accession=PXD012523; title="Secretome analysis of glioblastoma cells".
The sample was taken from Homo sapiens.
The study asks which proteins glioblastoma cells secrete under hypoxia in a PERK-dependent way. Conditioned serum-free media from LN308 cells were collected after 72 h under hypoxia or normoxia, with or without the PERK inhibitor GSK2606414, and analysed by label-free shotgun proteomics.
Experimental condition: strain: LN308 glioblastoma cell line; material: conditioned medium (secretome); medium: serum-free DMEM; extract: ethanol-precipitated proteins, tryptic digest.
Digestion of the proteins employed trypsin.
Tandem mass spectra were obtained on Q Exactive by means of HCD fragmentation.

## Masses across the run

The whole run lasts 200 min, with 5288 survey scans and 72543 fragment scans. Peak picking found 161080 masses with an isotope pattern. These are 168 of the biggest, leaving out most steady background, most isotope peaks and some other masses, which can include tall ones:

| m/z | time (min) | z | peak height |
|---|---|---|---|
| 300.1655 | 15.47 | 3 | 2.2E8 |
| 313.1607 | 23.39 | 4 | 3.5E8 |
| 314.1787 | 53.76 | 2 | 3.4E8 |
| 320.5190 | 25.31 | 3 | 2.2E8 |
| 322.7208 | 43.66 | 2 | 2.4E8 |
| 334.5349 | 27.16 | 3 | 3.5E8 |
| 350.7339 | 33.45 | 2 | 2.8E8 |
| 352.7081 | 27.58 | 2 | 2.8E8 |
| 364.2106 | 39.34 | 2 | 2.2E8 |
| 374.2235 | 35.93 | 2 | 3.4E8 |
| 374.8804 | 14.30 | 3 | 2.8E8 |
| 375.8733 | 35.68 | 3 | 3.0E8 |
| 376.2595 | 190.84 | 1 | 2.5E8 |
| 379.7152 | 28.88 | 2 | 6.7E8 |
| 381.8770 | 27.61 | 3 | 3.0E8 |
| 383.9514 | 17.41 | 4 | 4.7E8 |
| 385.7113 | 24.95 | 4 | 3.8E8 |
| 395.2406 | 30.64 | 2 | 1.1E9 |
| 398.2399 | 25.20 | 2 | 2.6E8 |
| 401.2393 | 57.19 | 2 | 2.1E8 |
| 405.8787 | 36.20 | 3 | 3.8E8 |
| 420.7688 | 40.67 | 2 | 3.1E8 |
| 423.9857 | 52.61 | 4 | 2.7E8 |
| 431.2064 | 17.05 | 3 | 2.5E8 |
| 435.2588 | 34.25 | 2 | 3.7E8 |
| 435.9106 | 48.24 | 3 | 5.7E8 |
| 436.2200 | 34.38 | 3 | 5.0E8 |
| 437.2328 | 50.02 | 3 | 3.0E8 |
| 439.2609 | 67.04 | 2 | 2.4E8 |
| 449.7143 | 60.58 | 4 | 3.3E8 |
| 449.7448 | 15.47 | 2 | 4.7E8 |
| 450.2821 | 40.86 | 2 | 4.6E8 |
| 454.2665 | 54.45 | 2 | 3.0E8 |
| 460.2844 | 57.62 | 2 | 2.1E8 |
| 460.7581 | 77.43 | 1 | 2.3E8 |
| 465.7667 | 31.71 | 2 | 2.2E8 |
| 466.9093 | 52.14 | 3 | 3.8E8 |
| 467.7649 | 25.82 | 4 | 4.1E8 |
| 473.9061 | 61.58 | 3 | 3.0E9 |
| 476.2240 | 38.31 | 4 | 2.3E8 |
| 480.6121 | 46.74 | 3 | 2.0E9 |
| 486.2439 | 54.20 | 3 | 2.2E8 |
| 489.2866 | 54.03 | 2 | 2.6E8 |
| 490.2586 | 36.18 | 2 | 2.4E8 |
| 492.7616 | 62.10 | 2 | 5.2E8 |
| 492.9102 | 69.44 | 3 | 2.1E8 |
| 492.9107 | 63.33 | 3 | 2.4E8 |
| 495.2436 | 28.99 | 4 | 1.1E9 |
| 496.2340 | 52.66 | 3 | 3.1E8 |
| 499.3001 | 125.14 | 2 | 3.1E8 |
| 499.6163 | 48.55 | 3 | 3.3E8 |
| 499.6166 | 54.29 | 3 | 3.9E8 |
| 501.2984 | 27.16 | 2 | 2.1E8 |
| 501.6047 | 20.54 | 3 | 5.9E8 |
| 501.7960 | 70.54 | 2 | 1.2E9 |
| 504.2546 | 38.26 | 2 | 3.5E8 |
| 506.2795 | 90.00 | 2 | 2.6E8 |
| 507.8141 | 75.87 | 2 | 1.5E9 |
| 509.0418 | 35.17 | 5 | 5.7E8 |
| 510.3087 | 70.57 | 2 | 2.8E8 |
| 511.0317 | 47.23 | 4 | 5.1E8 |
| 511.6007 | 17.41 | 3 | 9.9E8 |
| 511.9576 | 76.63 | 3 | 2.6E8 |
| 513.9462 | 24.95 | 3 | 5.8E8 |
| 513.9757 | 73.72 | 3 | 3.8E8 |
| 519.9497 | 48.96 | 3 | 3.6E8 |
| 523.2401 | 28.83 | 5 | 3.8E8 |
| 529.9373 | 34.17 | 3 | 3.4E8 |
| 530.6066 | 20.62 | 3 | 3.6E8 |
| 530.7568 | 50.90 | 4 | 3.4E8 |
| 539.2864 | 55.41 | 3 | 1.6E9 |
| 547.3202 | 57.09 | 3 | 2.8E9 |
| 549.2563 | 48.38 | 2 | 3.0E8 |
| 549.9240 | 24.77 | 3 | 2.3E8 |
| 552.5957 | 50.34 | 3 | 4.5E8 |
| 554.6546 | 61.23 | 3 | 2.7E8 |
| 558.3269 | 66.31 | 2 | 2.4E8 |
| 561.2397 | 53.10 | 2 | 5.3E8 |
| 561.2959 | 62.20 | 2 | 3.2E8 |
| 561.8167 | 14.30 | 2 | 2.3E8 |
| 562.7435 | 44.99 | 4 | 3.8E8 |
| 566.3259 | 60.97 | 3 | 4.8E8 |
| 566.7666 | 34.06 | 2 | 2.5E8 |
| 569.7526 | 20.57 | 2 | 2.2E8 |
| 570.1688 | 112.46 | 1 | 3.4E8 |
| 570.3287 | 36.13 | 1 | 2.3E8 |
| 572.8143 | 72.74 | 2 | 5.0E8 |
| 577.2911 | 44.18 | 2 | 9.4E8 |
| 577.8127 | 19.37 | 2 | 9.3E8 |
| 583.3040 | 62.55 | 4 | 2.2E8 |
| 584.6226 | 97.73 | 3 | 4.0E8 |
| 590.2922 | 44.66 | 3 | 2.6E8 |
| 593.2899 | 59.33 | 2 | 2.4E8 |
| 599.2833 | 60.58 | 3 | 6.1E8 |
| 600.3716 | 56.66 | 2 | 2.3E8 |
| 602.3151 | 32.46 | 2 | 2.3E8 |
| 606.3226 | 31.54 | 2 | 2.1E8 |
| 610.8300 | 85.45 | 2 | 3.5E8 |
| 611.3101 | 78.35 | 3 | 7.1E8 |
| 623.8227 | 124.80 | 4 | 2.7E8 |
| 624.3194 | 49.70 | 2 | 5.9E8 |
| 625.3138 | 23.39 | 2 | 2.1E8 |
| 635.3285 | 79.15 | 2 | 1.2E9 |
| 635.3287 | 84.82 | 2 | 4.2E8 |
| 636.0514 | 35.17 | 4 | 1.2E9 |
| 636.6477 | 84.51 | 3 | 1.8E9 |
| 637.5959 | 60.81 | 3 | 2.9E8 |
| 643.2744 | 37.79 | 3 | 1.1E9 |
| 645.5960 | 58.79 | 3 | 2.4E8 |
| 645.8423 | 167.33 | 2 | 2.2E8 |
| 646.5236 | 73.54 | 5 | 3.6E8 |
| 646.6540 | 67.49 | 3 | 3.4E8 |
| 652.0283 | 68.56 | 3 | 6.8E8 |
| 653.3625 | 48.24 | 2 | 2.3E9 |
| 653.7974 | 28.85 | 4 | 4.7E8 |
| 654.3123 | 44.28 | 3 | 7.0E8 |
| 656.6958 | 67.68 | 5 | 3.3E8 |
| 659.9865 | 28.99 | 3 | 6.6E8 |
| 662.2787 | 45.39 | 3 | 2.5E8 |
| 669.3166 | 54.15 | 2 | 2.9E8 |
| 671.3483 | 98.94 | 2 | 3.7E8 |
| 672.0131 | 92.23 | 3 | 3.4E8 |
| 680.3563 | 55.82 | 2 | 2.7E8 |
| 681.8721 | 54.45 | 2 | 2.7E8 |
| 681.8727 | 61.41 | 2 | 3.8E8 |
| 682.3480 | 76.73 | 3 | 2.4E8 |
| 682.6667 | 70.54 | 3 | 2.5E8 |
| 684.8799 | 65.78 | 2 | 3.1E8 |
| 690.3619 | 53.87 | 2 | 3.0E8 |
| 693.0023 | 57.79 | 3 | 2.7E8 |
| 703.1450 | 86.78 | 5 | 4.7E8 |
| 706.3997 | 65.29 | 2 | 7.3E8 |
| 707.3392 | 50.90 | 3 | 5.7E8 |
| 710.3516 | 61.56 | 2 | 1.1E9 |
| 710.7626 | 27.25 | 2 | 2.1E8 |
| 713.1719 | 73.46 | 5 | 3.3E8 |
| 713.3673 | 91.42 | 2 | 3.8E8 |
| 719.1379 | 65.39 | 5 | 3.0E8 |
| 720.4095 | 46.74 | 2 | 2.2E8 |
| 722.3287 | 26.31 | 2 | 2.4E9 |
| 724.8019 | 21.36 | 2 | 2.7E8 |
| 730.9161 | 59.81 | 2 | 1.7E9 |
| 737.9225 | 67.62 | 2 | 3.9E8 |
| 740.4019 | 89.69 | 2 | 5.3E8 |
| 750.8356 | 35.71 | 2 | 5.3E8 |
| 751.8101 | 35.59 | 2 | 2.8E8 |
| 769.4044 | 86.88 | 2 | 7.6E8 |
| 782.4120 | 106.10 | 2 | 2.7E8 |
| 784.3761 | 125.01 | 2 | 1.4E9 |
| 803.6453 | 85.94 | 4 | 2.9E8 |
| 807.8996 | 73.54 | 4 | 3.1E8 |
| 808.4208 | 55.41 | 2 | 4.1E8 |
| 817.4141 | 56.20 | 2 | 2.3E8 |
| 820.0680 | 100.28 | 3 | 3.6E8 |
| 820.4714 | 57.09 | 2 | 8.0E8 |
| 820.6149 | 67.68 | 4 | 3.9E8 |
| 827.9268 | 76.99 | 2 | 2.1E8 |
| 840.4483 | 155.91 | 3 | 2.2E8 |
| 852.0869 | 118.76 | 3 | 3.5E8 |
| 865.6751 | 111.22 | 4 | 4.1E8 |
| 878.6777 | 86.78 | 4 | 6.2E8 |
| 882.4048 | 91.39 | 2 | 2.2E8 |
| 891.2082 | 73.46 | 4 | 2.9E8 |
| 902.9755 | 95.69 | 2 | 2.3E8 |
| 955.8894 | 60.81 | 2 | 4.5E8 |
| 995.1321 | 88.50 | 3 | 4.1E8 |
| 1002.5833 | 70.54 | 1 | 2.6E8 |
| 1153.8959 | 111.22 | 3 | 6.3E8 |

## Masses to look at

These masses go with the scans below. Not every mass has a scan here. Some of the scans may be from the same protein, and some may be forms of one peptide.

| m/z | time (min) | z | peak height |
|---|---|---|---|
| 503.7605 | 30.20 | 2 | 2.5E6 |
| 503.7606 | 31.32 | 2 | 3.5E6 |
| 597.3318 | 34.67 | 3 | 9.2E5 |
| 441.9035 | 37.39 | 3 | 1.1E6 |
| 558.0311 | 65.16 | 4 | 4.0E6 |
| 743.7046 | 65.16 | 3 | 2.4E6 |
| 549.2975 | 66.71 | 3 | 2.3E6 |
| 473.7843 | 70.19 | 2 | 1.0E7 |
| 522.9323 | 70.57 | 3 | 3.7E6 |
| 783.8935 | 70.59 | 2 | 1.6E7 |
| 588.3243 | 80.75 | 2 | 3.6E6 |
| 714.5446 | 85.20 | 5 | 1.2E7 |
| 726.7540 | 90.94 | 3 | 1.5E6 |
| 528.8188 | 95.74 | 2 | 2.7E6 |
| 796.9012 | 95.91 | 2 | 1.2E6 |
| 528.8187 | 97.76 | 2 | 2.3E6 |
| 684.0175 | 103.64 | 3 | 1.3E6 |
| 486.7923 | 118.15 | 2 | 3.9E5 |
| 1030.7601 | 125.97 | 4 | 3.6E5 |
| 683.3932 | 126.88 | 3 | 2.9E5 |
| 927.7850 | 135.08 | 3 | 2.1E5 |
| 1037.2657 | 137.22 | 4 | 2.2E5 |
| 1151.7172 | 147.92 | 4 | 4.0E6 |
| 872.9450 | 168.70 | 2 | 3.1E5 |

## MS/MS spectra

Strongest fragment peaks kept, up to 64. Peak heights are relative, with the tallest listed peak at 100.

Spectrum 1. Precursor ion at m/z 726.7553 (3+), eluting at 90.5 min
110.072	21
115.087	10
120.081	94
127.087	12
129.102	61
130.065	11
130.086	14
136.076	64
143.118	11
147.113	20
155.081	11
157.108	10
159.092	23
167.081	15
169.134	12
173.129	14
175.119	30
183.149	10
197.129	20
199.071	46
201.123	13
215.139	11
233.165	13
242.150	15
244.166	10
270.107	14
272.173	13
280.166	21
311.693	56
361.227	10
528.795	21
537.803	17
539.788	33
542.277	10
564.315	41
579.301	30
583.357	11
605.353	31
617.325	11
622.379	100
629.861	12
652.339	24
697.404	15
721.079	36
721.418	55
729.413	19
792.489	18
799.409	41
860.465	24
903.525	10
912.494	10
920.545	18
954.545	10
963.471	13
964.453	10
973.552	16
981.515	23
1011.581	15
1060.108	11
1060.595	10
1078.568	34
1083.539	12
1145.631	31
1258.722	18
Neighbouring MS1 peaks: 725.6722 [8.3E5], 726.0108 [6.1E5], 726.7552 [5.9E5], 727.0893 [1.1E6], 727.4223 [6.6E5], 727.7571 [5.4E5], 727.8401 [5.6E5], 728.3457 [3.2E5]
Best hit: RLALENYITALQAVPPRPR (confidence 99%)
Protein: Amyloid-beta precursor protein (APP, P05067)
Fragment assignments: [(127.087, "b2-17^2+"), (136.076, "Imm-Y"), (157.108, "y1-18"), (169.134, "int VP-28"), (175.119, "y1"), (197.129, "int VP"), (215.139, "int IT"), (242.150, "int LQ"), (272.173, "y2"), (311.693, "y5^2+"), (361.227, "y6^2+"), (528.795, "b9-18^2+"), (537.803, "b9^2+"), (564.315, "b10-18^2+"), (583.357, "b5"), (605.353, "y5-17"), (622.379, "y5"), (629.861, "b11^2+"), (697.404, "b6"), (721.079, "p-17^3+"), (721.418, "p-17^3+ isotope"), (729.413, "b13^2+"), (792.489, "y7"), (860.465, "b7"), (903.525, "y8-17"), (920.545, "y8"), (973.552, "b8"), (1011.581, "y18^2+"), (1145.631, "b10"), (1258.722, "b11")]

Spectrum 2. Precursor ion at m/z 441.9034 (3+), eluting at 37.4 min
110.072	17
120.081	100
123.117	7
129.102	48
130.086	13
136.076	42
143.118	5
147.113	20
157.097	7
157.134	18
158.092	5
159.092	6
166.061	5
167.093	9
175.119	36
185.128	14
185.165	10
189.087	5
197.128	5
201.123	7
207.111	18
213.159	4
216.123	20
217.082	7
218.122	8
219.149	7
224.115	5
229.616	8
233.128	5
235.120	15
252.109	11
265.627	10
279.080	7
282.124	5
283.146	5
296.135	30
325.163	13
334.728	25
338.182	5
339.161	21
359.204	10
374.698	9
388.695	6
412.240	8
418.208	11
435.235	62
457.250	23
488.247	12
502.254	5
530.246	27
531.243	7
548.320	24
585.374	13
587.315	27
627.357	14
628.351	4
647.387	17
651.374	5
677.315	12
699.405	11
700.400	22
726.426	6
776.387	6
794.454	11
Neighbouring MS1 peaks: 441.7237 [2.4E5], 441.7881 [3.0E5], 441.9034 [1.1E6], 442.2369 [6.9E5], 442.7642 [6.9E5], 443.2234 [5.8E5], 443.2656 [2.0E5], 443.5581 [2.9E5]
Best hit: (+57.02)-THPHFVIPYR (confidence 40%); TH(+57.02)PHFVIPYR (confidence 35%)
The peaks do not settle the modification site.
Protein: Amyloid-beta precursor protein (APP, P05067), if the peptide is right
Fragment assignments (best match): [(110.072, "Imm-H"), (120.081, "Imm-F"), (136.076, "Imm-Y"), (158.092, "y1-17"), (175.119, "y1"), (185.165, "int VI-28"), (213.159, "int VI"), (218.122, "y3^2+"), (235.120, "int HP"), (265.627, "b4^2+"), (296.135, "b2"), (338.182, "y2"), (339.161, "b5^2+"), (388.695, "b6^2+"), (418.208, "y3-17"), (435.235, "y3"), (502.254, "a4"), (530.246, "b4"), (548.320, "y4"), (647.387, "y5"), (677.315, "b5"), (776.387, "b6"), (794.454, "y6")]

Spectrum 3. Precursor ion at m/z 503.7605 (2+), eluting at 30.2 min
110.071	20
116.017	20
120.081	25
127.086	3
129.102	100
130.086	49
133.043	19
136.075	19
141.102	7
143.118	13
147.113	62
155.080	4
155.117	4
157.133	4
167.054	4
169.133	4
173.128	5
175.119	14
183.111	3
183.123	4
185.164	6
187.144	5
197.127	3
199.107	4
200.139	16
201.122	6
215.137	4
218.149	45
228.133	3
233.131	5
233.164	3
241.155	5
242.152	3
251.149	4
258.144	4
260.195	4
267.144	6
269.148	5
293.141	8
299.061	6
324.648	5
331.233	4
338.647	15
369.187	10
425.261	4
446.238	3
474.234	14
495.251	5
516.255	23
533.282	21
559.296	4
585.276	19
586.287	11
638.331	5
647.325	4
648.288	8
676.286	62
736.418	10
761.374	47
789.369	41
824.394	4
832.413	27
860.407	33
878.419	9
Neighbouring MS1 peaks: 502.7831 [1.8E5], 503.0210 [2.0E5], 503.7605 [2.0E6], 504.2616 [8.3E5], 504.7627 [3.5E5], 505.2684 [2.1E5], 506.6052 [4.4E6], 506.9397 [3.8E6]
Best hit: (+26.02)-RGEFC(+57.02)IAK (confidence 90%)
Protein: Staphylococcal nuclease domain-containing protein 1 (SND1, Q7KZF4)
Fragment assignments: [(120.081, "Imm-F"), (129.102, "y1-18"), (130.086, "y1-17"), (133.043, "Imm-C(cam)"), (147.113, "y1"), (183.123, "b1"), (200.139, "y2-18"), (201.122, "y2-17"), (218.149, "y2"), (331.233, "y3"), (338.647, "b5^2+"), (369.187, "b3"), (474.234, "y4-17"), (495.251, "p-17^2+"), (516.255, "b4"), (638.331, "y5"), (648.288, "a5"), (676.286, "b5"), (761.374, "a6"), (789.369, "b6"), (824.394, "y7"), (832.413, "a7"), (860.407, "b7")]

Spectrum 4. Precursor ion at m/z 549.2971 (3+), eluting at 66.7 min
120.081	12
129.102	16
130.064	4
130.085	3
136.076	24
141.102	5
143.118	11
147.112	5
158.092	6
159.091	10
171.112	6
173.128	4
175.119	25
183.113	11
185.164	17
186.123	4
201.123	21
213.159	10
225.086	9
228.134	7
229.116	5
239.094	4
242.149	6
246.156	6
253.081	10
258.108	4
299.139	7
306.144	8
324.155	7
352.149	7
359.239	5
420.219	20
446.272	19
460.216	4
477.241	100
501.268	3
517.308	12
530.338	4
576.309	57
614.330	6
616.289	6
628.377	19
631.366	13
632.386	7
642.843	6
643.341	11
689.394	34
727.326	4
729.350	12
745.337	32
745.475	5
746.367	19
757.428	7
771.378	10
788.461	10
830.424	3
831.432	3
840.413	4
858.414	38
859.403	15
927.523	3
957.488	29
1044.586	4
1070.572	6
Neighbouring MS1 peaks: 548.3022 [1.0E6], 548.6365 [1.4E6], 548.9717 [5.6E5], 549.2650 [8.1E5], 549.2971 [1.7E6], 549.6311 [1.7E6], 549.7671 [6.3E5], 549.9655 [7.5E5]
Best hit: K(+57.02)SDIDEIVLVGGSTR (confidence 40%); (+57.02)-KSDIDEIVLVGGSTR (confidence 20%); KSD(+57.02)IDEIVLVGGSTR (confidence 15%)
The peaks do not settle the modification site.
Protein: Endoplasmic reticulum chaperone BiP (HSPA5, P11021), if the peptide is right
Fragment assignments (best match): [(158.092, "y1-17"), (175.119, "y1"), (185.164, "int IV-28"), (201.123, "int DI-28"), (213.159, "int IV"), (229.116, "int DI"), (420.219, "y4"), (460.216, "y5-17"), (477.241, "y5"), (501.268, "b4"), (576.309, "y6"), (616.289, "b5"), (689.394, "y7"), (727.326, "b6-18"), (745.337, "b6"), (788.461, "y8"), (830.424, "a7"), (831.432, "a7 isotope"), (840.413, "b7-18"), (858.414, "b7"), (957.488, "b8"), (1070.572, "b9")]

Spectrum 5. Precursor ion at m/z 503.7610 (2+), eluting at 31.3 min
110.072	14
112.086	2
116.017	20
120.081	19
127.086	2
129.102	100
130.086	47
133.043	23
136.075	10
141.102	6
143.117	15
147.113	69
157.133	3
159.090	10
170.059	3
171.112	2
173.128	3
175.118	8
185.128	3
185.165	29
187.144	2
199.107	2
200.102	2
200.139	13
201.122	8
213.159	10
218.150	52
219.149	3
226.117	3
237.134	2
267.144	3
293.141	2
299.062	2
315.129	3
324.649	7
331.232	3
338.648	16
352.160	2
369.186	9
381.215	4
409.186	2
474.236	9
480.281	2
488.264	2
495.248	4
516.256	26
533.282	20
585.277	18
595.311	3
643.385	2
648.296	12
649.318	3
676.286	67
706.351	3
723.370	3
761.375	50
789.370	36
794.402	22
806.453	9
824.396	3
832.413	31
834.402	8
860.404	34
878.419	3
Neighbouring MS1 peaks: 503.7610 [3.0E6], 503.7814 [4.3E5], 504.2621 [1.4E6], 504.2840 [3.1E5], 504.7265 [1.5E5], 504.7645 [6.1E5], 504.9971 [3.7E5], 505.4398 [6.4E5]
The same precursor as scan 3. Recurring here: scan 3's b5, b5^2+, b6, b7, y1, y2, y3 and y7.
Best hit: (+26.02)-RGEFC(+57.02)IAK (confidence 85%)
Protein: Staphylococcal nuclease domain-containing protein 1 (SND1, Q7KZF4)
Fragment assignments: [(112.086, "Imm-R-17"), (120.081, "Imm-F"), (129.102, "y1-18"), (130.086, "y1-17"), (133.043, "Imm-C(cam)"), (147.113, "y1"), (157.133, "int IA-28"), (185.128, "int IA"), (200.139, "y2-18"), (201.122, "y2-17"), (218.150, "y2"), (331.232, "y3"), (338.648, "b5^2+"), (352.160, "b3-17"), (369.186, "b3"), (474.236, "y4-17"), (488.264, "a4"), (495.248, "p-17^2+"), (516.256, "b4"), (648.296, "a5"), (676.286, "b5"), (761.375, "a6"), (789.370, "b6"), (824.396, "y7"), (832.413, "a7"), (860.404, "b7")]

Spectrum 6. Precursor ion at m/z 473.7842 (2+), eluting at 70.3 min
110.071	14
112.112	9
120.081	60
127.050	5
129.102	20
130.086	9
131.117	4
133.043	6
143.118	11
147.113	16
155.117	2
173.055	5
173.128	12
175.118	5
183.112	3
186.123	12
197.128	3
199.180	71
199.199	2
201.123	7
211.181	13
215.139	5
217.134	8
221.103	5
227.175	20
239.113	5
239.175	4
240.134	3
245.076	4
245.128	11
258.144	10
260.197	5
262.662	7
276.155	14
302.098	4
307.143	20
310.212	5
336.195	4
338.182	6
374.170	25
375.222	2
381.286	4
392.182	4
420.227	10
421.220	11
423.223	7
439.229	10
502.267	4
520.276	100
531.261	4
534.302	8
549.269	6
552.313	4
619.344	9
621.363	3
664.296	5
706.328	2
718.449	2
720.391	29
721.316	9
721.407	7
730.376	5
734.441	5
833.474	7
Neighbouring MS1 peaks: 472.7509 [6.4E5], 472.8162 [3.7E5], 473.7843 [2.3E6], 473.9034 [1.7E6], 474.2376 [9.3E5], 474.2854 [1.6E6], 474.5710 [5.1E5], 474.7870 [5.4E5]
Best hit: LLTVPFEK (confidence 99%)
Protein: 6-phosphogluconolactonase (PGLS, O95336)
Fragment assignments: [(120.081, "Imm-F"), (129.102, "y1-18"), (130.086, "y1-17"), (147.113, "y1"), (197.128, "int VP"), (199.180, "a2"), (215.139, "int LT"), (217.134, "int PF-28"), (227.175, "b2"), (245.128, "int PF"), (258.144, "y2-18"), (276.155, "y2"), (310.212, "b3-18"), (374.170, "int PFE"), (423.223, "y3"), (502.267, "y4-18"), (520.276, "y4"), (619.344, "y5"), (720.391, "y6"), (833.474, "y7")]
Probable co-eluting peptide: SLHTLFGDELC(+57.02)K, 3+, precursor 473.90. Ions: b2 201.123, y2 307.143, b3 338.182, y3 420.227, b4 439.229, y4 549.269, b5 552.313, y5 664.296, y6 721.316

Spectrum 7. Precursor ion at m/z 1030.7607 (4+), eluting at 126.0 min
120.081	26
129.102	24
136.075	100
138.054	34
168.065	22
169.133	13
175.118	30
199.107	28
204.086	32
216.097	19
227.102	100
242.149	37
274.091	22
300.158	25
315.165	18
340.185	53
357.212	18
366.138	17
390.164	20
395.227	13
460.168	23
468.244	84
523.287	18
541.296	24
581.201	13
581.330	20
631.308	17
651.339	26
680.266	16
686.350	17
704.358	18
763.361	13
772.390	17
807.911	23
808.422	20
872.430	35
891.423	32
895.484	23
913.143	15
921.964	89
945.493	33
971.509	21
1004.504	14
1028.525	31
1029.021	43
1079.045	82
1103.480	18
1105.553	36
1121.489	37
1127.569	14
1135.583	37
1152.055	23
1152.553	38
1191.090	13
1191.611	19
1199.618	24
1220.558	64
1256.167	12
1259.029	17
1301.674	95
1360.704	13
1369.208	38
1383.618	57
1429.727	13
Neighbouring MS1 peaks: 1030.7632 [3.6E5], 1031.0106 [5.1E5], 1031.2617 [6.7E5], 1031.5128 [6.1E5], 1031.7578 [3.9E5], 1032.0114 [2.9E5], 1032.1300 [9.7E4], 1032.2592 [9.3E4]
Best hit: EGILQYC(+57.02)QEVYPELQITNVVEANQPVTIQNWC(+57.02)KR (confidence 99%)
Protein: Amyloid-beta precursor protein (APP, P05067)
Fragment assignments: [(136.075, "Imm-Y"), (175.118, "y1"), (199.107, "int PE-28"), (216.097, "int TN"), (227.102, "int PE"), (242.149, "int LQ"), (300.158, "b3"), (315.165, "int TNV"), (340.185, "int PEL"), (390.164, "int YPE"), (395.227, "b4-18"), (468.244, "int PELQ"), (523.287, "b5-18"), (541.296, "b5"), (581.201, "int YC(+57.02)QE"), (581.330, "int PELQI"), (631.308, "y4-18"), (651.339, "y10^2+"), (686.350, "b6-18"), (704.358, "b6"), (763.361, "y5"), (772.390, "y12^2+"), (807.911, "y13^2+"), (872.430, "y14^2+"), (891.423, "y6"), (913.143, "y23^3+"), (921.964, "y15^2+"), (971.509, "y16^2+"), (1004.504, "y7"), (1028.525, "y17^2+"), (1029.021, "y17^2+ isotope"), (1079.045, "y18^2+"), (1103.480, "b9-18"), (1105.553, "y8"), (1121.489, "b9"), (1135.583, "y19^2+"), (1191.090, "y20-17^2+"), (1199.618, "y20^2+"), (1220.558, "b10"), (1256.167, "y21^2+"), (1301.674, "y10"), (1360.704, "y23-17^2+"), (1369.208, "y23^2+"), (1383.618, "b11"), (1429.727, "y11")]

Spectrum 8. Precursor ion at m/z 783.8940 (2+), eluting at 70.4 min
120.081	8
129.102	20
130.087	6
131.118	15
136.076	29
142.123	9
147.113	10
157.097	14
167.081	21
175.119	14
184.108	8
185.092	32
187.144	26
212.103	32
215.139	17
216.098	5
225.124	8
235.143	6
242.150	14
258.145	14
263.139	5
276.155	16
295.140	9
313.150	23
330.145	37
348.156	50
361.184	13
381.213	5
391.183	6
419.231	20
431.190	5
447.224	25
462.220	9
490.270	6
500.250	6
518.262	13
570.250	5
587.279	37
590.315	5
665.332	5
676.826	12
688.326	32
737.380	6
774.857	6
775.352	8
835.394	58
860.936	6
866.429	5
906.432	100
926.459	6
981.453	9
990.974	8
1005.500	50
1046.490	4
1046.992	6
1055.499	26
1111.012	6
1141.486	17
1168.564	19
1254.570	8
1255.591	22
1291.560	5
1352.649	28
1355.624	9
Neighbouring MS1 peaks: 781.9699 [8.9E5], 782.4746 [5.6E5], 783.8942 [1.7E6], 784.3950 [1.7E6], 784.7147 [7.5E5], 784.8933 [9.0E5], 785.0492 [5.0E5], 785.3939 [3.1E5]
Best hit: ITPSYVAFTPEGER (confidence 99%)
Protein: Endoplasmic reticulum chaperone BiP (HSPA5, P11021)
Fragment assignments: [(120.081, "Imm-F"), (136.076, "Imm-Y"), (157.097, "int PS-28"), (167.081, "int PS-18"), (175.119, "y1"), (185.092, "int PS"), (187.144, "a2"), (215.139, "b2"), (235.143, "int YV-28"), (263.139, "int YV"), (330.145, "int PSY-18"), (348.156, "int PSY"), (361.184, "y3"), (381.213, "b4-18"), (419.231, "int VAFT"), (447.224, "int PSYV"), (518.262, "int PSYVA"), (570.250, "y5-17"), (587.279, "y5"), (665.332, "int PSYVAF"), (676.826, "y12^2+"), (688.326, "y6"), (835.394, "y7"), (906.432, "y8"), (1005.500, "y9"), (1168.564, "y10"), (1255.591, "y11"), (1352.649, "y12")]

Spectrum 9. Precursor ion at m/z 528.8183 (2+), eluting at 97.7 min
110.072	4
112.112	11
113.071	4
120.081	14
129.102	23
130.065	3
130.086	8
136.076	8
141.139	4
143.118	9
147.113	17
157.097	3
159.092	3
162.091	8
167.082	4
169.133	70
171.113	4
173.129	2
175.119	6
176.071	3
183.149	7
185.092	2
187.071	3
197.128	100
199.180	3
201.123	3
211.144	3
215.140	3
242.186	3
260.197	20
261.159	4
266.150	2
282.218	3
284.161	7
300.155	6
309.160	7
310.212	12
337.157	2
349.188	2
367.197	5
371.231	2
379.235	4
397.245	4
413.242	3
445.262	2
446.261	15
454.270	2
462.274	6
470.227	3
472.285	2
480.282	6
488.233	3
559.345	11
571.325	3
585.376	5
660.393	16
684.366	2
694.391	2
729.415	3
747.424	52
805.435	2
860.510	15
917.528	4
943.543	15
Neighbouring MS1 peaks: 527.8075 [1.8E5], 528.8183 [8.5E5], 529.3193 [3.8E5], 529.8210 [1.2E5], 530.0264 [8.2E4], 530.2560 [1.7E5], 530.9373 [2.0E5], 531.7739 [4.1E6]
Best hit: (+26.02)-LGLSTLGELK (confidence 85%)
Protein: Tumor protein D54 (TPD52L2, O43399)
Fragment assignments: [(112.112, "a1"), (129.102, "y1-18"), (130.086, "y1-17"), (143.118, "int GL-28"), (147.113, "y1"), (169.133, "a2"), (171.113, "int GL"), (173.129, "int LS-28"), (187.071, "int GE"), (197.128, "b2"), (201.123, "int LS"), (215.140, "int TL"), (242.186, "y2-18"), (260.197, "y2"), (282.218, "a3"), (300.155, "int LGE"), (310.212, "b3"), (371.231, "y3-18"), (379.235, "b4-18"), (397.245, "b4"), (413.242, "int LGEL"), (446.261, "y4"), (480.282, "b5-18"), (559.345, "y5"), (660.393, "y6"), (729.415, "y7-18"), (747.424, "y7"), (860.510, "y8"), (917.528, "y9")]

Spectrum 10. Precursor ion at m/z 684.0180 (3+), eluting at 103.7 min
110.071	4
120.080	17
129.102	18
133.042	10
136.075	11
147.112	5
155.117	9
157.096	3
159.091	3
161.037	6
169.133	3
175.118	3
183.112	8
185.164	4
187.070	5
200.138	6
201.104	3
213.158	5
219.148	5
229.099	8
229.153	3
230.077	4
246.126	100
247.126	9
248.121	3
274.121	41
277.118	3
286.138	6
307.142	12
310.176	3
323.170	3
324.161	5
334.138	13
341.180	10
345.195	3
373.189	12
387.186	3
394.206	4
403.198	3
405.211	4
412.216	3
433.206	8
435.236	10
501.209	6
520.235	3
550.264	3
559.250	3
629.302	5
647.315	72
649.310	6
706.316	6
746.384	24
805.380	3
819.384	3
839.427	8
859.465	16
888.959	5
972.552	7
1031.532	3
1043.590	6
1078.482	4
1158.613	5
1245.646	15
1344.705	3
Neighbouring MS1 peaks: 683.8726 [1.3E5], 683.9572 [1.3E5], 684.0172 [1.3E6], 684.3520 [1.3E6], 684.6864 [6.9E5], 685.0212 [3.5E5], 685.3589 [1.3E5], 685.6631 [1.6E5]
Best hit: C(+57.02)LVGEFVSDALLVPDKC(+57.02)K (confidence 99%)
Protein: Amyloid-beta precursor protein (APP, P05067)
Fragment assignments: [(120.080, "Imm-F"), (129.102, "y1-18"), (133.042, "a1"), (147.112, "y1"), (157.096, "int VG"), (185.164, "int LV-28"), (187.070, "int GE"), (213.158, "int LV"), (246.126, "a2"), (274.121, "b2"), (277.118, "int EF"), (286.138, "int VGE"), (307.142, "y2"), (324.161, "y5^2+"), (334.138, "int GEF"), (341.180, "int PDK"), (345.195, "a3"), (373.189, "b3"), (387.186, "int SDAL"), (433.206, "int VGEF"), (435.236, "y3"), (501.209, "int PDKC(+57.02)"), (550.264, "y4"), (559.250, "b5"), (629.302, "y5-18"), (647.315, "y5"), (706.316, "b6"), (746.384, "y6"), (805.380, "b7"), (839.427, "y15^2+"), (859.465, "y7"), (888.959, "y16^2+"), (972.552, "y8"), (1043.590, "y9"), (1078.482, "b10"), (1158.613, "y10"), (1245.646, "y11"), (1344.705, "y12")]

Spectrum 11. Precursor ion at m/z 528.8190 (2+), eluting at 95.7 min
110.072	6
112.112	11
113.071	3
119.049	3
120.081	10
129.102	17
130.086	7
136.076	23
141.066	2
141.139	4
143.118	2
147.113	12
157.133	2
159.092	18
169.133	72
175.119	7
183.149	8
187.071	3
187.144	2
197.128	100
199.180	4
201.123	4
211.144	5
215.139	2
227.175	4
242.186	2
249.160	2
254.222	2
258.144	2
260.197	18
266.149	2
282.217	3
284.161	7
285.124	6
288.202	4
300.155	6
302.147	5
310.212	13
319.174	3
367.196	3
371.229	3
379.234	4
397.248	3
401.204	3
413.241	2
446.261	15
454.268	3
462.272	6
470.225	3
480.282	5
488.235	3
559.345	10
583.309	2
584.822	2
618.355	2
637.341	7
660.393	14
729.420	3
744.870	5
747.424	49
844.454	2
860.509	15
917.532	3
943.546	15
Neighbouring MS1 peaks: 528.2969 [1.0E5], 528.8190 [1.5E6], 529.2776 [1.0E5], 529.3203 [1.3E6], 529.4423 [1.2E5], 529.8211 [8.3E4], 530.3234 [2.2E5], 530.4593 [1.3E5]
The same precursor as scan 9, but 2 min earlier. Recurring here: scan 9's y1, y2, y4, y5, y6, y7, y8 and y9.
Best hit: (+26.02)-LGLSTLGELK (confidence 80%)
Protein: Tumor protein D54 (TPD52L2, O43399), if the peptide is right
Fragment assignments: [(112.112, "a1"), (129.102, "y1-18"), (130.086, "y1-17"), (147.113, "y1"), (169.133, "a2"), (187.071, "int GE"), (187.144, "int TL-28"), (197.128, "b2"), (201.123, "int LS"), (215.139, "int TL"), (242.186, "y2-18"), (258.144, "int GLS"), (260.197, "y2"), (282.217, "a3"), (300.155, "int LGE"), (310.212, "b3"), (371.229, "y3-18"), (379.234, "b4-18"), (397.248, "b4"), (401.204, "int TLGE"), (413.241, "int LGEL"), (446.261, "y4"), (480.282, "b5-18"), (559.345, "y5"), (660.393, "y6"), (729.420, "y7-18"), (747.424, "y7"), (860.509, "y8"), (917.532, "y9")]

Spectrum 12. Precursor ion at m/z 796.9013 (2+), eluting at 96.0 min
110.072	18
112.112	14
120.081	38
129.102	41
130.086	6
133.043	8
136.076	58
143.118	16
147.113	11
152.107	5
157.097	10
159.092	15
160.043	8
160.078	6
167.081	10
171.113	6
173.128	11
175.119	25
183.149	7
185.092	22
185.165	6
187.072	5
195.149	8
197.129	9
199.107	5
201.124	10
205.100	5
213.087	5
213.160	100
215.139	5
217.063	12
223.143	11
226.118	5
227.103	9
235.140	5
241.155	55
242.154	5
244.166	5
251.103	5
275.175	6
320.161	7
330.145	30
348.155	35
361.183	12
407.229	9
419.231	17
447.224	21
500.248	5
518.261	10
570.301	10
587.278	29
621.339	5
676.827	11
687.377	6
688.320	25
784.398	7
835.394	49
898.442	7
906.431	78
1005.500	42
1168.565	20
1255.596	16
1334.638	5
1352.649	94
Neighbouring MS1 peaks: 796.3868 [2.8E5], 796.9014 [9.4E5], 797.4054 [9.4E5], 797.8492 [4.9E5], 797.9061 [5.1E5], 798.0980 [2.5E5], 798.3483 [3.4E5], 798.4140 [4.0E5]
Compared with scan 8, this peptide measures about 26.01 Da heavier. The peaks in common include that scan's y6, y7, y8, y9, y10, y11, y12 and y12^2+. Moved by the same mass: that scan's b2 to 241.155.
Best hit: (+26.02)-ITPSYVAFTPEGER (confidence 75%)
Protein: Endoplasmic reticulum chaperone BiP (HSPA5, P11021), if the peptide is right
Fragment assignments: [(112.112, "a1"), (120.081, "Imm-F"), (136.076, "Imm-Y"), (143.118, "int VA-28"), (157.097, "int PS-28"), (167.081, "int PS-18"), (171.113, "int VA"), (175.119, "y1"), (185.092, "int PS"), (187.072, "int EG"), (199.107, "int TP"), (213.160, "a2"), (223.143, "b2-18"), (227.103, "int PE"), (241.155, "b2"), (251.103, "int SY"), (320.161, "int AFT"), (330.145, "int PSY-18"), (348.155, "int PSY"), (361.183, "y3"), (407.229, "b4-18"), (419.231, "int VAFT"), (447.224, "int PSYV"), (518.261, "int PSYVA"), (587.278, "y5"), (676.827, "y12^2+"), (687.377, "b6"), (688.320, "y6"), (835.394, "y7"), (906.431, "y8"), (1005.500, "y9"), (1168.565, "y10"), (1255.596, "y11"), (1334.638, "y12-18"), (1352.649, "y12")]

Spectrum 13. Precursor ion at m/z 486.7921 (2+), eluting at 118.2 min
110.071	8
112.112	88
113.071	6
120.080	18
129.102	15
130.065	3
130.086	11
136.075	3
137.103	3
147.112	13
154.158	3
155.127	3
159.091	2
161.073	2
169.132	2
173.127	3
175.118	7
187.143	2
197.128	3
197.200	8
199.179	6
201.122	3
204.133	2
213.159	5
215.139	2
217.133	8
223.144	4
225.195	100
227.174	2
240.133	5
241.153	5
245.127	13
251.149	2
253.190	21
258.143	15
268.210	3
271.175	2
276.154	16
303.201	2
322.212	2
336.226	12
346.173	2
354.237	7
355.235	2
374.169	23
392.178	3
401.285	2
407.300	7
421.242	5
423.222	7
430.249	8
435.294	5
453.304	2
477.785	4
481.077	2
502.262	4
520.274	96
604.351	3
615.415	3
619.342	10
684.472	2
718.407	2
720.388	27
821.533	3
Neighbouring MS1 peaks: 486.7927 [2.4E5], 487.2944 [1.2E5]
Relative to scan 6, this peptide measures about 26.02 Da heavier. The peaks in common include that scan's y1, y2, y3, y4, y5 and y6. Moved by the same mass: scan 6's b2 to 253.190.
Best hit: (+26.02)-LLTVPFEK (confidence 85%)
Protein: 6-phosphogluconolactonase (PGLS, O95336)
Fragment assignments: [(112.112, "a1"), (120.080, "Imm-F"), (129.102, "y1-18"), (130.086, "y1-17"), (147.112, "y1"), (169.132, "int VP-28"), (173.127, "int TV-28"), (187.143, "int LT-28"), (197.128, "int VP"), (201.122, "int TV"), (215.139, "int LT"), (217.133, "int PF-28"), (225.195, "a2"), (245.127, "int PF"), (253.190, "b2"), (258.143, "y2-18"), (276.154, "y2"), (336.226, "b3-18"), (354.237, "b3"), (374.169, "int PFE"), (423.222, "y3"), (435.294, "b4-18"), (453.304, "b4"), (477.785, "p-18^2+"), (502.262, "y4-18"), (520.274, "y4"), (619.342, "y5"), (720.388, "y6")]

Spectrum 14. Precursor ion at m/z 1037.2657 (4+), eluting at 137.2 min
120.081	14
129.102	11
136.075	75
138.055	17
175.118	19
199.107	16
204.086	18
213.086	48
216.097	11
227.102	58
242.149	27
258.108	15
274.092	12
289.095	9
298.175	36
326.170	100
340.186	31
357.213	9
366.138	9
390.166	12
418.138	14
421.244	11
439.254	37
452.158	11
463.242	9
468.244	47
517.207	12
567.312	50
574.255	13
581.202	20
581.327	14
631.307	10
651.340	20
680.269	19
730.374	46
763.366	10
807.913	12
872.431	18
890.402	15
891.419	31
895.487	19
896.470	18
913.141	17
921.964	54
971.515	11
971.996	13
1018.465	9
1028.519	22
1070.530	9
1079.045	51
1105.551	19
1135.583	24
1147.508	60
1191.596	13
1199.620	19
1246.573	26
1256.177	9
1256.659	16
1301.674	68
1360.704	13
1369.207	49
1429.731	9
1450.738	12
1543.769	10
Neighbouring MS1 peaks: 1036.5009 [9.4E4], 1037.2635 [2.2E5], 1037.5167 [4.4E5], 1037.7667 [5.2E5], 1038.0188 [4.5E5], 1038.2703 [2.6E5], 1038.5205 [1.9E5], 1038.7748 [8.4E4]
Compared with scan 7, the neutral mass is about 26.02 Da heavier. Recurring here: that scan's y14^2+, y15^2+, y17^2+, y18^2+, y19^2+, y20^2+, y23^2+ and y23^3+. Shifted by that mass: that scan's b3 to 326.170, b5 to 567.312, b6 to 730.374, b9 to 1147.508, b10 to 1246.573.
Best hit: (+26.02)-EGILQYC(+57.02)QEVYPELQITNVVEANQPVTIQNWC(+57.02)KR (confidence 90%)
Protein: Amyloid-beta precursor protein (APP, P05067)
Fragment assignments: [(136.075, "Imm-Y"), (175.118, "y1"), (199.107, "int PE-28"), (213.086, "b2"), (216.097, "int TN"), (227.102, "int PE"), (242.149, "int LQ"), (258.108, "int QE"), (289.095, "int C(+57.02)Q"), (298.175, "a3"), (326.170, "b3"), (340.186, "int PEL"), (390.166, "int YPE"), (418.138, "int C(+57.02)QE"), (421.244, "b4-18"), (439.254, "b4"), (452.158, "int QYC(+57.02)"), (463.242, "y3"), (468.244, "int PELQ"), (517.207, "int C(+57.02)QEV"), (567.312, "b5"), (581.202, "int YC(+57.02)QE"), (581.327, "int PELQI"), (631.307, "y4-18"), (651.340, "y10^2+"), (730.374, "b6"), (763.366, "y5"), (807.913, "y13^2+"), (872.431, "y14^2+"), (890.402, "b7"), (891.419, "y6"), (913.141, "y23^3+"), (921.964, "y15^2+"), (1018.465, "b8"), (1028.519, "y17^2+"), (1070.530, "y18-17^2+"), (1079.045, "y18^2+"), (1105.551, "y8"), (1135.583, "y19^2+"), (1147.508, "b9"), (1199.620, "y20^2+"), (1246.573, "b10"), (1301.674, "y10"), (1360.704, "y23-17^2+"), (1369.207, "y23^2+"), (1429.731, "y11"), (1450.738, "y24^2+"), (1543.769, "y12")]

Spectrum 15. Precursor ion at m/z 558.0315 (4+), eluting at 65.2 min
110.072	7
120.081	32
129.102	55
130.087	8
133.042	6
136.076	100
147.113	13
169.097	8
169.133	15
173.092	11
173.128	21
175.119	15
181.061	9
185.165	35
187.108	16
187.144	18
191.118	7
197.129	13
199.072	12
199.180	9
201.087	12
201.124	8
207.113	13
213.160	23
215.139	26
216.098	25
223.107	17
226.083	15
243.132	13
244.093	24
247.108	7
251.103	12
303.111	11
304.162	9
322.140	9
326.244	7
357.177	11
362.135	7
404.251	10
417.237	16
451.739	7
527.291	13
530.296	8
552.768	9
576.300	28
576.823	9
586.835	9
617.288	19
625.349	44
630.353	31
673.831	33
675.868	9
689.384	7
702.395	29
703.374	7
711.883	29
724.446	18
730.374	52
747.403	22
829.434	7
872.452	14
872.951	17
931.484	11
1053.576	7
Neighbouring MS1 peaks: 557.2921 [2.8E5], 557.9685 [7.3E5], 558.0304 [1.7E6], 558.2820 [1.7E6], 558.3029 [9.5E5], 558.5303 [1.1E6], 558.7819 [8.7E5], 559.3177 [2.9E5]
Best hit: NELESYAYSLKNQIGDKEK (confidence 99%)
Protein: Endoplasmic reticulum chaperone BiP (HSPA5, P11021)
Fragment assignments: [(129.102, "y1-18"), (130.087, "y1-17"), (136.076, "Imm-Y"), (147.113, "y1"), (216.098, "a2"), (226.083, "b2-18"), (244.093, "b2"), (322.140, "int SYA"), (357.177, "b3"), (404.251, "y3"), (530.296, "y9^2+"), (576.300, "y5"), (586.835, "y10^2+"), (630.353, "y11^2+"), (689.384, "y6"), (703.374, "y12-17^2+"), (711.883, "y12^2+"), (747.403, "y13^2+"), (872.452, "y15^2+"), (872.951, "y15^2+ isotope"), (931.484, "y8")]

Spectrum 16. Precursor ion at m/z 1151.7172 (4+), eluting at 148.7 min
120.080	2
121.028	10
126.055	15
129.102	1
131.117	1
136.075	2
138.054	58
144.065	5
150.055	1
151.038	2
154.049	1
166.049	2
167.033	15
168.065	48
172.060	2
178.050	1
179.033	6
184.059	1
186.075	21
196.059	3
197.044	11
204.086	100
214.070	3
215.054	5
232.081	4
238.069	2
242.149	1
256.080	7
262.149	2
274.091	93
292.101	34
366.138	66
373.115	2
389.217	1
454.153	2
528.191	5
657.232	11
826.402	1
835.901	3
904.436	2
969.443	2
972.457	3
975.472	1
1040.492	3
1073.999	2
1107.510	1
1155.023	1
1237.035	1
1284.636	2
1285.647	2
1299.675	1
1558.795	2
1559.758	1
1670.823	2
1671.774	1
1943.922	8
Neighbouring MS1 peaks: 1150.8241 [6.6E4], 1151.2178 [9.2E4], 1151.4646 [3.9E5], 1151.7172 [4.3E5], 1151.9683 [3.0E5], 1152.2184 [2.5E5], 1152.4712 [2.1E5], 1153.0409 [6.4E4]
Best hit: no peptide assigned

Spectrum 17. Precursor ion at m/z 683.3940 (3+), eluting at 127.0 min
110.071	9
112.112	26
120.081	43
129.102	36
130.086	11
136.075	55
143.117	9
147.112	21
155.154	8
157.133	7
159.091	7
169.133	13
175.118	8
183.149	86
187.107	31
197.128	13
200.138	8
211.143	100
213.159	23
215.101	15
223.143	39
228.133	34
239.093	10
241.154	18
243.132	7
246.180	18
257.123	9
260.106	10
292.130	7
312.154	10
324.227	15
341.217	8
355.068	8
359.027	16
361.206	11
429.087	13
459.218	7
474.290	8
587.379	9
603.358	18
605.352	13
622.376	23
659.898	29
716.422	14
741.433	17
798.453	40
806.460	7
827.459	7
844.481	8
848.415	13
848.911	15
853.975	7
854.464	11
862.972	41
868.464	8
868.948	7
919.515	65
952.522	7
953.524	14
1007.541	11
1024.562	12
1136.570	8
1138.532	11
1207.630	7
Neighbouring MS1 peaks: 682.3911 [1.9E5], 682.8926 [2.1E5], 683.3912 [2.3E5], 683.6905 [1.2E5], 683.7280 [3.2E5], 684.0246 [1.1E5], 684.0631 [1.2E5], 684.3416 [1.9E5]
Best hit: (+26.02)-LALENYITALQAVPPRPR (confidence 35%)
Protein: Amyloid-beta precursor protein (APP, P05067), if the peptide is right
Fragment assignments: [(112.112, "a1"), (136.075, "Imm-Y"), (169.133, "int VP-28"), (175.118, "y1"), (183.149, "a2"), (197.128, "int VP"), (211.143, "b2"), (243.132, "int LE"), (324.227, "b3"), (603.358, "y11^2+"), (605.352, "y5-17"), (622.376, "y5"), (659.898, "y12^2+"), (741.433, "y13^2+"), (798.453, "y14^2+"), (853.975, "y15-18^2+"), (854.464, "y15-17^2+"), (862.972, "y15^2+"), (919.515, "y16^2+")]

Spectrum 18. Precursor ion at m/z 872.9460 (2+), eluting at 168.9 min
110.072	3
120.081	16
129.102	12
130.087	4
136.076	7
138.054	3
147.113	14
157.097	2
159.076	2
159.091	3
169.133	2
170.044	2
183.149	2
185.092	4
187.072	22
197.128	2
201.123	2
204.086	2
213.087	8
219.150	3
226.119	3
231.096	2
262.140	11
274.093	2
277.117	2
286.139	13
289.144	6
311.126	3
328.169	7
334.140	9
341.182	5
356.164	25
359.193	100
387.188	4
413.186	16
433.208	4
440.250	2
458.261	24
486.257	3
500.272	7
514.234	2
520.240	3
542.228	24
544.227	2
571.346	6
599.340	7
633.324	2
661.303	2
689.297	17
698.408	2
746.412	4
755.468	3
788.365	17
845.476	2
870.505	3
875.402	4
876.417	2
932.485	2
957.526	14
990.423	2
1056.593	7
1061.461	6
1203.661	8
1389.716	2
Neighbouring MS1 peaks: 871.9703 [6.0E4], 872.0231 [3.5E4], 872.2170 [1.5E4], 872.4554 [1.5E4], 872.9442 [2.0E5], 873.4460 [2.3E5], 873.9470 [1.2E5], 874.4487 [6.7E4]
Best hit: C(+39.99)LVGEFVSDALLVPDK (confidence 70%)
Protein: Amyloid-beta precursor protein (APP, P05067), if the peptide is right
Fragment assignments: [(120.081, "Imm-F"), (129.102, "y1-18"), (130.087, "y1-17"), (147.113, "y1"), (157.097, "int VG"), (159.076, "int GE-28"), (169.133, "int VP-28"), (185.092, "int PD-28"), (187.072, "int GE"), (197.128, "int VP"), (213.087, "int PD"), (262.140, "y2"), (277.117, "int EF"), (286.139, "int VGE"), (328.169, "a3"), (334.140, "int GEF"), (341.182, "y3-18"), (356.164, "b3"), (359.193, "y3"), (387.188, "int SDAL"), (413.186, "b4"), (433.208, "int VGEF"), (440.250, "y4-18"), (458.261, "y4"), (514.234, "a5"), (542.228, "b5"), (571.346, "y5"), (661.303, "a6"), (689.297, "b6"), (755.468, "y7"), (788.365, "b7"), (875.402, "b8"), (957.526, "y9"), (990.423, "b9"), (1056.593, "y10"), (1061.461, "b10"), (1203.661, "y11"), (1389.716, "y13")]

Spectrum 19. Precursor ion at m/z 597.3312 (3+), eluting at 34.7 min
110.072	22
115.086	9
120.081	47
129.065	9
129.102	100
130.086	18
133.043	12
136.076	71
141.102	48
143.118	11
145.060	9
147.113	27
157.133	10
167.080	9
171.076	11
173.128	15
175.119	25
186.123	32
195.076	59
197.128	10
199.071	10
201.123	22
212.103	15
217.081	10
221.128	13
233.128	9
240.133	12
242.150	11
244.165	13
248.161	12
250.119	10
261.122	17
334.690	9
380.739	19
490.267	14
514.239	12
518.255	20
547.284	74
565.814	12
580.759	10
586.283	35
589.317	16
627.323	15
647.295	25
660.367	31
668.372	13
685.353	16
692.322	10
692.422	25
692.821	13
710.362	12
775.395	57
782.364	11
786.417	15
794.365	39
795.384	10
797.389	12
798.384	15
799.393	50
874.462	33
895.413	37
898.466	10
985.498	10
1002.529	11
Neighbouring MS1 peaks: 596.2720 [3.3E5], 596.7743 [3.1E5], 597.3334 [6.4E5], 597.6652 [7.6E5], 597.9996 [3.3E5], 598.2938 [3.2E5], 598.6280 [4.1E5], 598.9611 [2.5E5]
Best hit: (+57.02)-KTKPYIQVDIGGGQTK (confidence 45%); K(+57.02)TKPYIQVDIGGGQTK (confidence 25%); KTK(+57.02)PYIQVDIGGGQTK (confidence 5%)
The peaks do not settle the modification site.
Protein: Endoplasmic reticulum chaperone BiP (HSPA5, P11021), if the peptide is right
Fragment assignments (best match): [(129.102, "y1-18"), (130.086, "y1-17"), (136.076, "Imm-Y"), (147.113, "y1"), (186.123, "b1"), (248.161, "y2"), (490.267, "y5"), (547.284, "y6"), (565.814, "b9^2+"), (660.367, "y7"), (775.395, "y8"), (874.462, "y9"), (985.498, "y10-17"), (1002.529, "y10")]

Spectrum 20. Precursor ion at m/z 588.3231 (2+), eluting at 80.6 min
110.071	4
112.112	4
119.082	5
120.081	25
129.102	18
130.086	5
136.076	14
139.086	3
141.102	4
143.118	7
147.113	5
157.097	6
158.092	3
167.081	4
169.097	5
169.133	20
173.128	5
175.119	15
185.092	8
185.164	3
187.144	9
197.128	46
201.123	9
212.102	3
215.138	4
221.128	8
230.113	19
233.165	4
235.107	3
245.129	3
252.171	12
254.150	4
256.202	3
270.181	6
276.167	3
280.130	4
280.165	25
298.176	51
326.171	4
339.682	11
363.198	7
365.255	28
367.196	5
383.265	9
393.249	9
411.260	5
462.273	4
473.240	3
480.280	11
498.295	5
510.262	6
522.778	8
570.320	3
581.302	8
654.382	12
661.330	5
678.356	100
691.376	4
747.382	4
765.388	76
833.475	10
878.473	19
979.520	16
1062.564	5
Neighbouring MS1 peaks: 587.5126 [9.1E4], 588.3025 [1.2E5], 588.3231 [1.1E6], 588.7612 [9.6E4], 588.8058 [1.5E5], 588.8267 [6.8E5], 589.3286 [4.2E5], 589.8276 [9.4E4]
Best hit: (+26.02)-LGTLSPAFSTR (confidence 80%)
Protein: Staphylococcal nuclease domain-containing protein 1 (SND1, Q7KZF4), if the peptide is right
Fragment assignments: [(112.112, "a1"), (120.081, "Imm-F"), (141.102, "int PA-28"), (157.097, "int SP-28"), (158.092, "y1-17"), (167.081, "int SP-18"), (169.097, "int PA"), (169.133, "a2"), (173.128, "int LS-28"), (175.119, "y1"), (185.092, "int SP"), (187.144, "int TL-28"), (197.128, "b2"), (201.123, "int LS"), (215.138, "int TL"), (235.107, "int FS"), (270.181, "a3"), (276.167, "y2"), (280.165, "b3-18"), (298.176, "b3"), (339.682, "y6^2+"), (363.198, "y3"), (383.265, "a4"), (393.249, "b4-18"), (411.260, "b4"), (480.280, "b5-18"), (498.295, "b5"), (510.262, "y4"), (581.302, "y5"), (661.330, "y6-17"), (678.356, "y6"), (747.382, "y7-18"), (765.388, "y7"), (878.473, "y8"), (979.520, "y9")]

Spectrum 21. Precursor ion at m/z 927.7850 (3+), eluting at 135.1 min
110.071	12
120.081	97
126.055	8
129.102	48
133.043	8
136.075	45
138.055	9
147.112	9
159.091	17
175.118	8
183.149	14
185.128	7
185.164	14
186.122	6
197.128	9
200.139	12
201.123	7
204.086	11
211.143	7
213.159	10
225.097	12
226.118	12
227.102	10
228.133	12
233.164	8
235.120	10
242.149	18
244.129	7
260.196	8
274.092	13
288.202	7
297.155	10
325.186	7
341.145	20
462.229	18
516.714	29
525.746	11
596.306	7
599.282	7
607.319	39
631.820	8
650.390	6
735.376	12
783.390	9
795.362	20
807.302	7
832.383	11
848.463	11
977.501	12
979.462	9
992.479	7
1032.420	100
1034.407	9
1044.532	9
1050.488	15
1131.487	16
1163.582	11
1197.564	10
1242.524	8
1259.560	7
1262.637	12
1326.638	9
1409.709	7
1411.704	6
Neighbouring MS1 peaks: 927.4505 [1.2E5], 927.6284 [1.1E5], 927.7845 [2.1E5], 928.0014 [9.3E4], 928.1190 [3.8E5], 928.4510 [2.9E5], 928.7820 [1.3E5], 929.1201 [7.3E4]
Best hit: VLPAQATEYAFAFIQVPQDDDARTD (confidence 90%)
Protein: Staphylococcal nuclease domain-containing protein 1 (SND1, Q7KZF4)
Fragment assignments: [(120.081, "Imm-F"), (136.075, "Imm-Y"), (185.164, "a2"), (213.159, "b2"), (297.155, "int PAQ"), (325.186, "int QVP"), (341.145, "int PQD"), (462.229, "y4"), (516.714, "y9^2+"), (807.302, "y7"), (1032.420, "y9"), (1044.532, "b10"), (1131.487, "y10"), (1242.524, "y11-17"), (1262.637, "b12"), (1409.709, "b13")]

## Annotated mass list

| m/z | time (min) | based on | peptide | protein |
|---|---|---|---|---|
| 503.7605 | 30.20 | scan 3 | (+26.02)-RGEFC(+57.02)IAK | SND1 |
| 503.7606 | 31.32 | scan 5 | (+26.02)-RGEFC(+57.02)IAK | SND1 |
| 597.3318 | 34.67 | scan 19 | (+57.02)-KTKPYIQVDIGGGQTK (only a guess) | HSPA5, if the peptide is right |
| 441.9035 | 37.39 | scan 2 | (+57.02)-THPHFVIPYR (only a guess) | APP, if the peptide is right |
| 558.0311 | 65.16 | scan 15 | NELESYAYSLKNQIGDKEK | HSPA5 |
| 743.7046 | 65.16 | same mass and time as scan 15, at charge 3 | NELESYAYSLKNQIGDKEK | HSPA5 |
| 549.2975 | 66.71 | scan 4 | K(+57.02)SDIDEIVLVGGSTR (only a guess) | HSPA5, if the peptide is right |
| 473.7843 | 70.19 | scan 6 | LLTVPFEK | PGLS |
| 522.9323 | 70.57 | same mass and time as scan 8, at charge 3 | ITPSYVAFTPEGER | HSPA5 |
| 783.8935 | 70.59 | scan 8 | ITPSYVAFTPEGER | HSPA5 |
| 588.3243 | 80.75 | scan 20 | (+26.02)-LGTLSPAFSTR (uncertain) | SND1, if the peptide is right |
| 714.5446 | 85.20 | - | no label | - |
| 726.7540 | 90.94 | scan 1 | RLALENYITALQAVPPRPR | APP |
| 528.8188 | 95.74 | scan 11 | (+26.02)-LGLSTLGELK (uncertain) | TPD52L2, if the peptide is right |
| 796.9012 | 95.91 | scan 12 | (+26.02)-ITPSYVAFTPEGER (uncertain) | HSPA5, if the peptide is right |
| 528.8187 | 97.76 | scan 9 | (+26.02)-LGLSTLGELK | TPD52L2 |
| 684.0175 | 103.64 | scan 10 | C(+57.02)LVGEFVSDALLVPDKC(+57.02)K | APP |
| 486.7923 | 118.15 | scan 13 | (+26.02)-LLTVPFEK | PGLS |
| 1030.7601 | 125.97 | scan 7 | EGILQYC(+57.02)QEVYPELQITNVVEANQPVTIQNWC(+57.02)KR | APP |
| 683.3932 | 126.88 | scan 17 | (+26.02)-LALENYITALQAVPPRPR (only a guess) | APP, if the peptide is right |
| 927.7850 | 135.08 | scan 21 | VLPAQATEYAFAFIQVPQDDDARTD | SND1 |
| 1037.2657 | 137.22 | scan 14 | (+26.02)-EGILQYC(+57.02)QEVYPELQITNVVEANQPVTIQNWC(+57.02)KR | APP |
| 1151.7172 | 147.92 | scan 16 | no label | - |
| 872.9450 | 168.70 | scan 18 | C(+39.99)LVGEFVSDALLVPDK (uncertain) | APP, if the peptide is right |

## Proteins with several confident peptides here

- Scans 1, 7, 10 and 14: 3 peptides of Amyloid-beta precursor protein (APP, P05067). These scans cover residues 67-100, 117-134 and 470-488 of its 770 residues. Scans 2, 17 and 18 may belong here too.
- Scans 3, 5 and 21: 2 peptides of Staphylococcal nuclease domain-containing protein 1 (SND1, Q7KZF4). These scans cover residues 732-739 and 788-812 of its 910 residues. Scan 20 may belong here too.
- Scans 8 and 15: 2 peptides of Endoplasmic reticulum chaperone BiP (HSPA5, P11021). These scans cover residues 61-74 and 563-581 of its 654 residues. Scans 4, 12 and 19 may belong here too.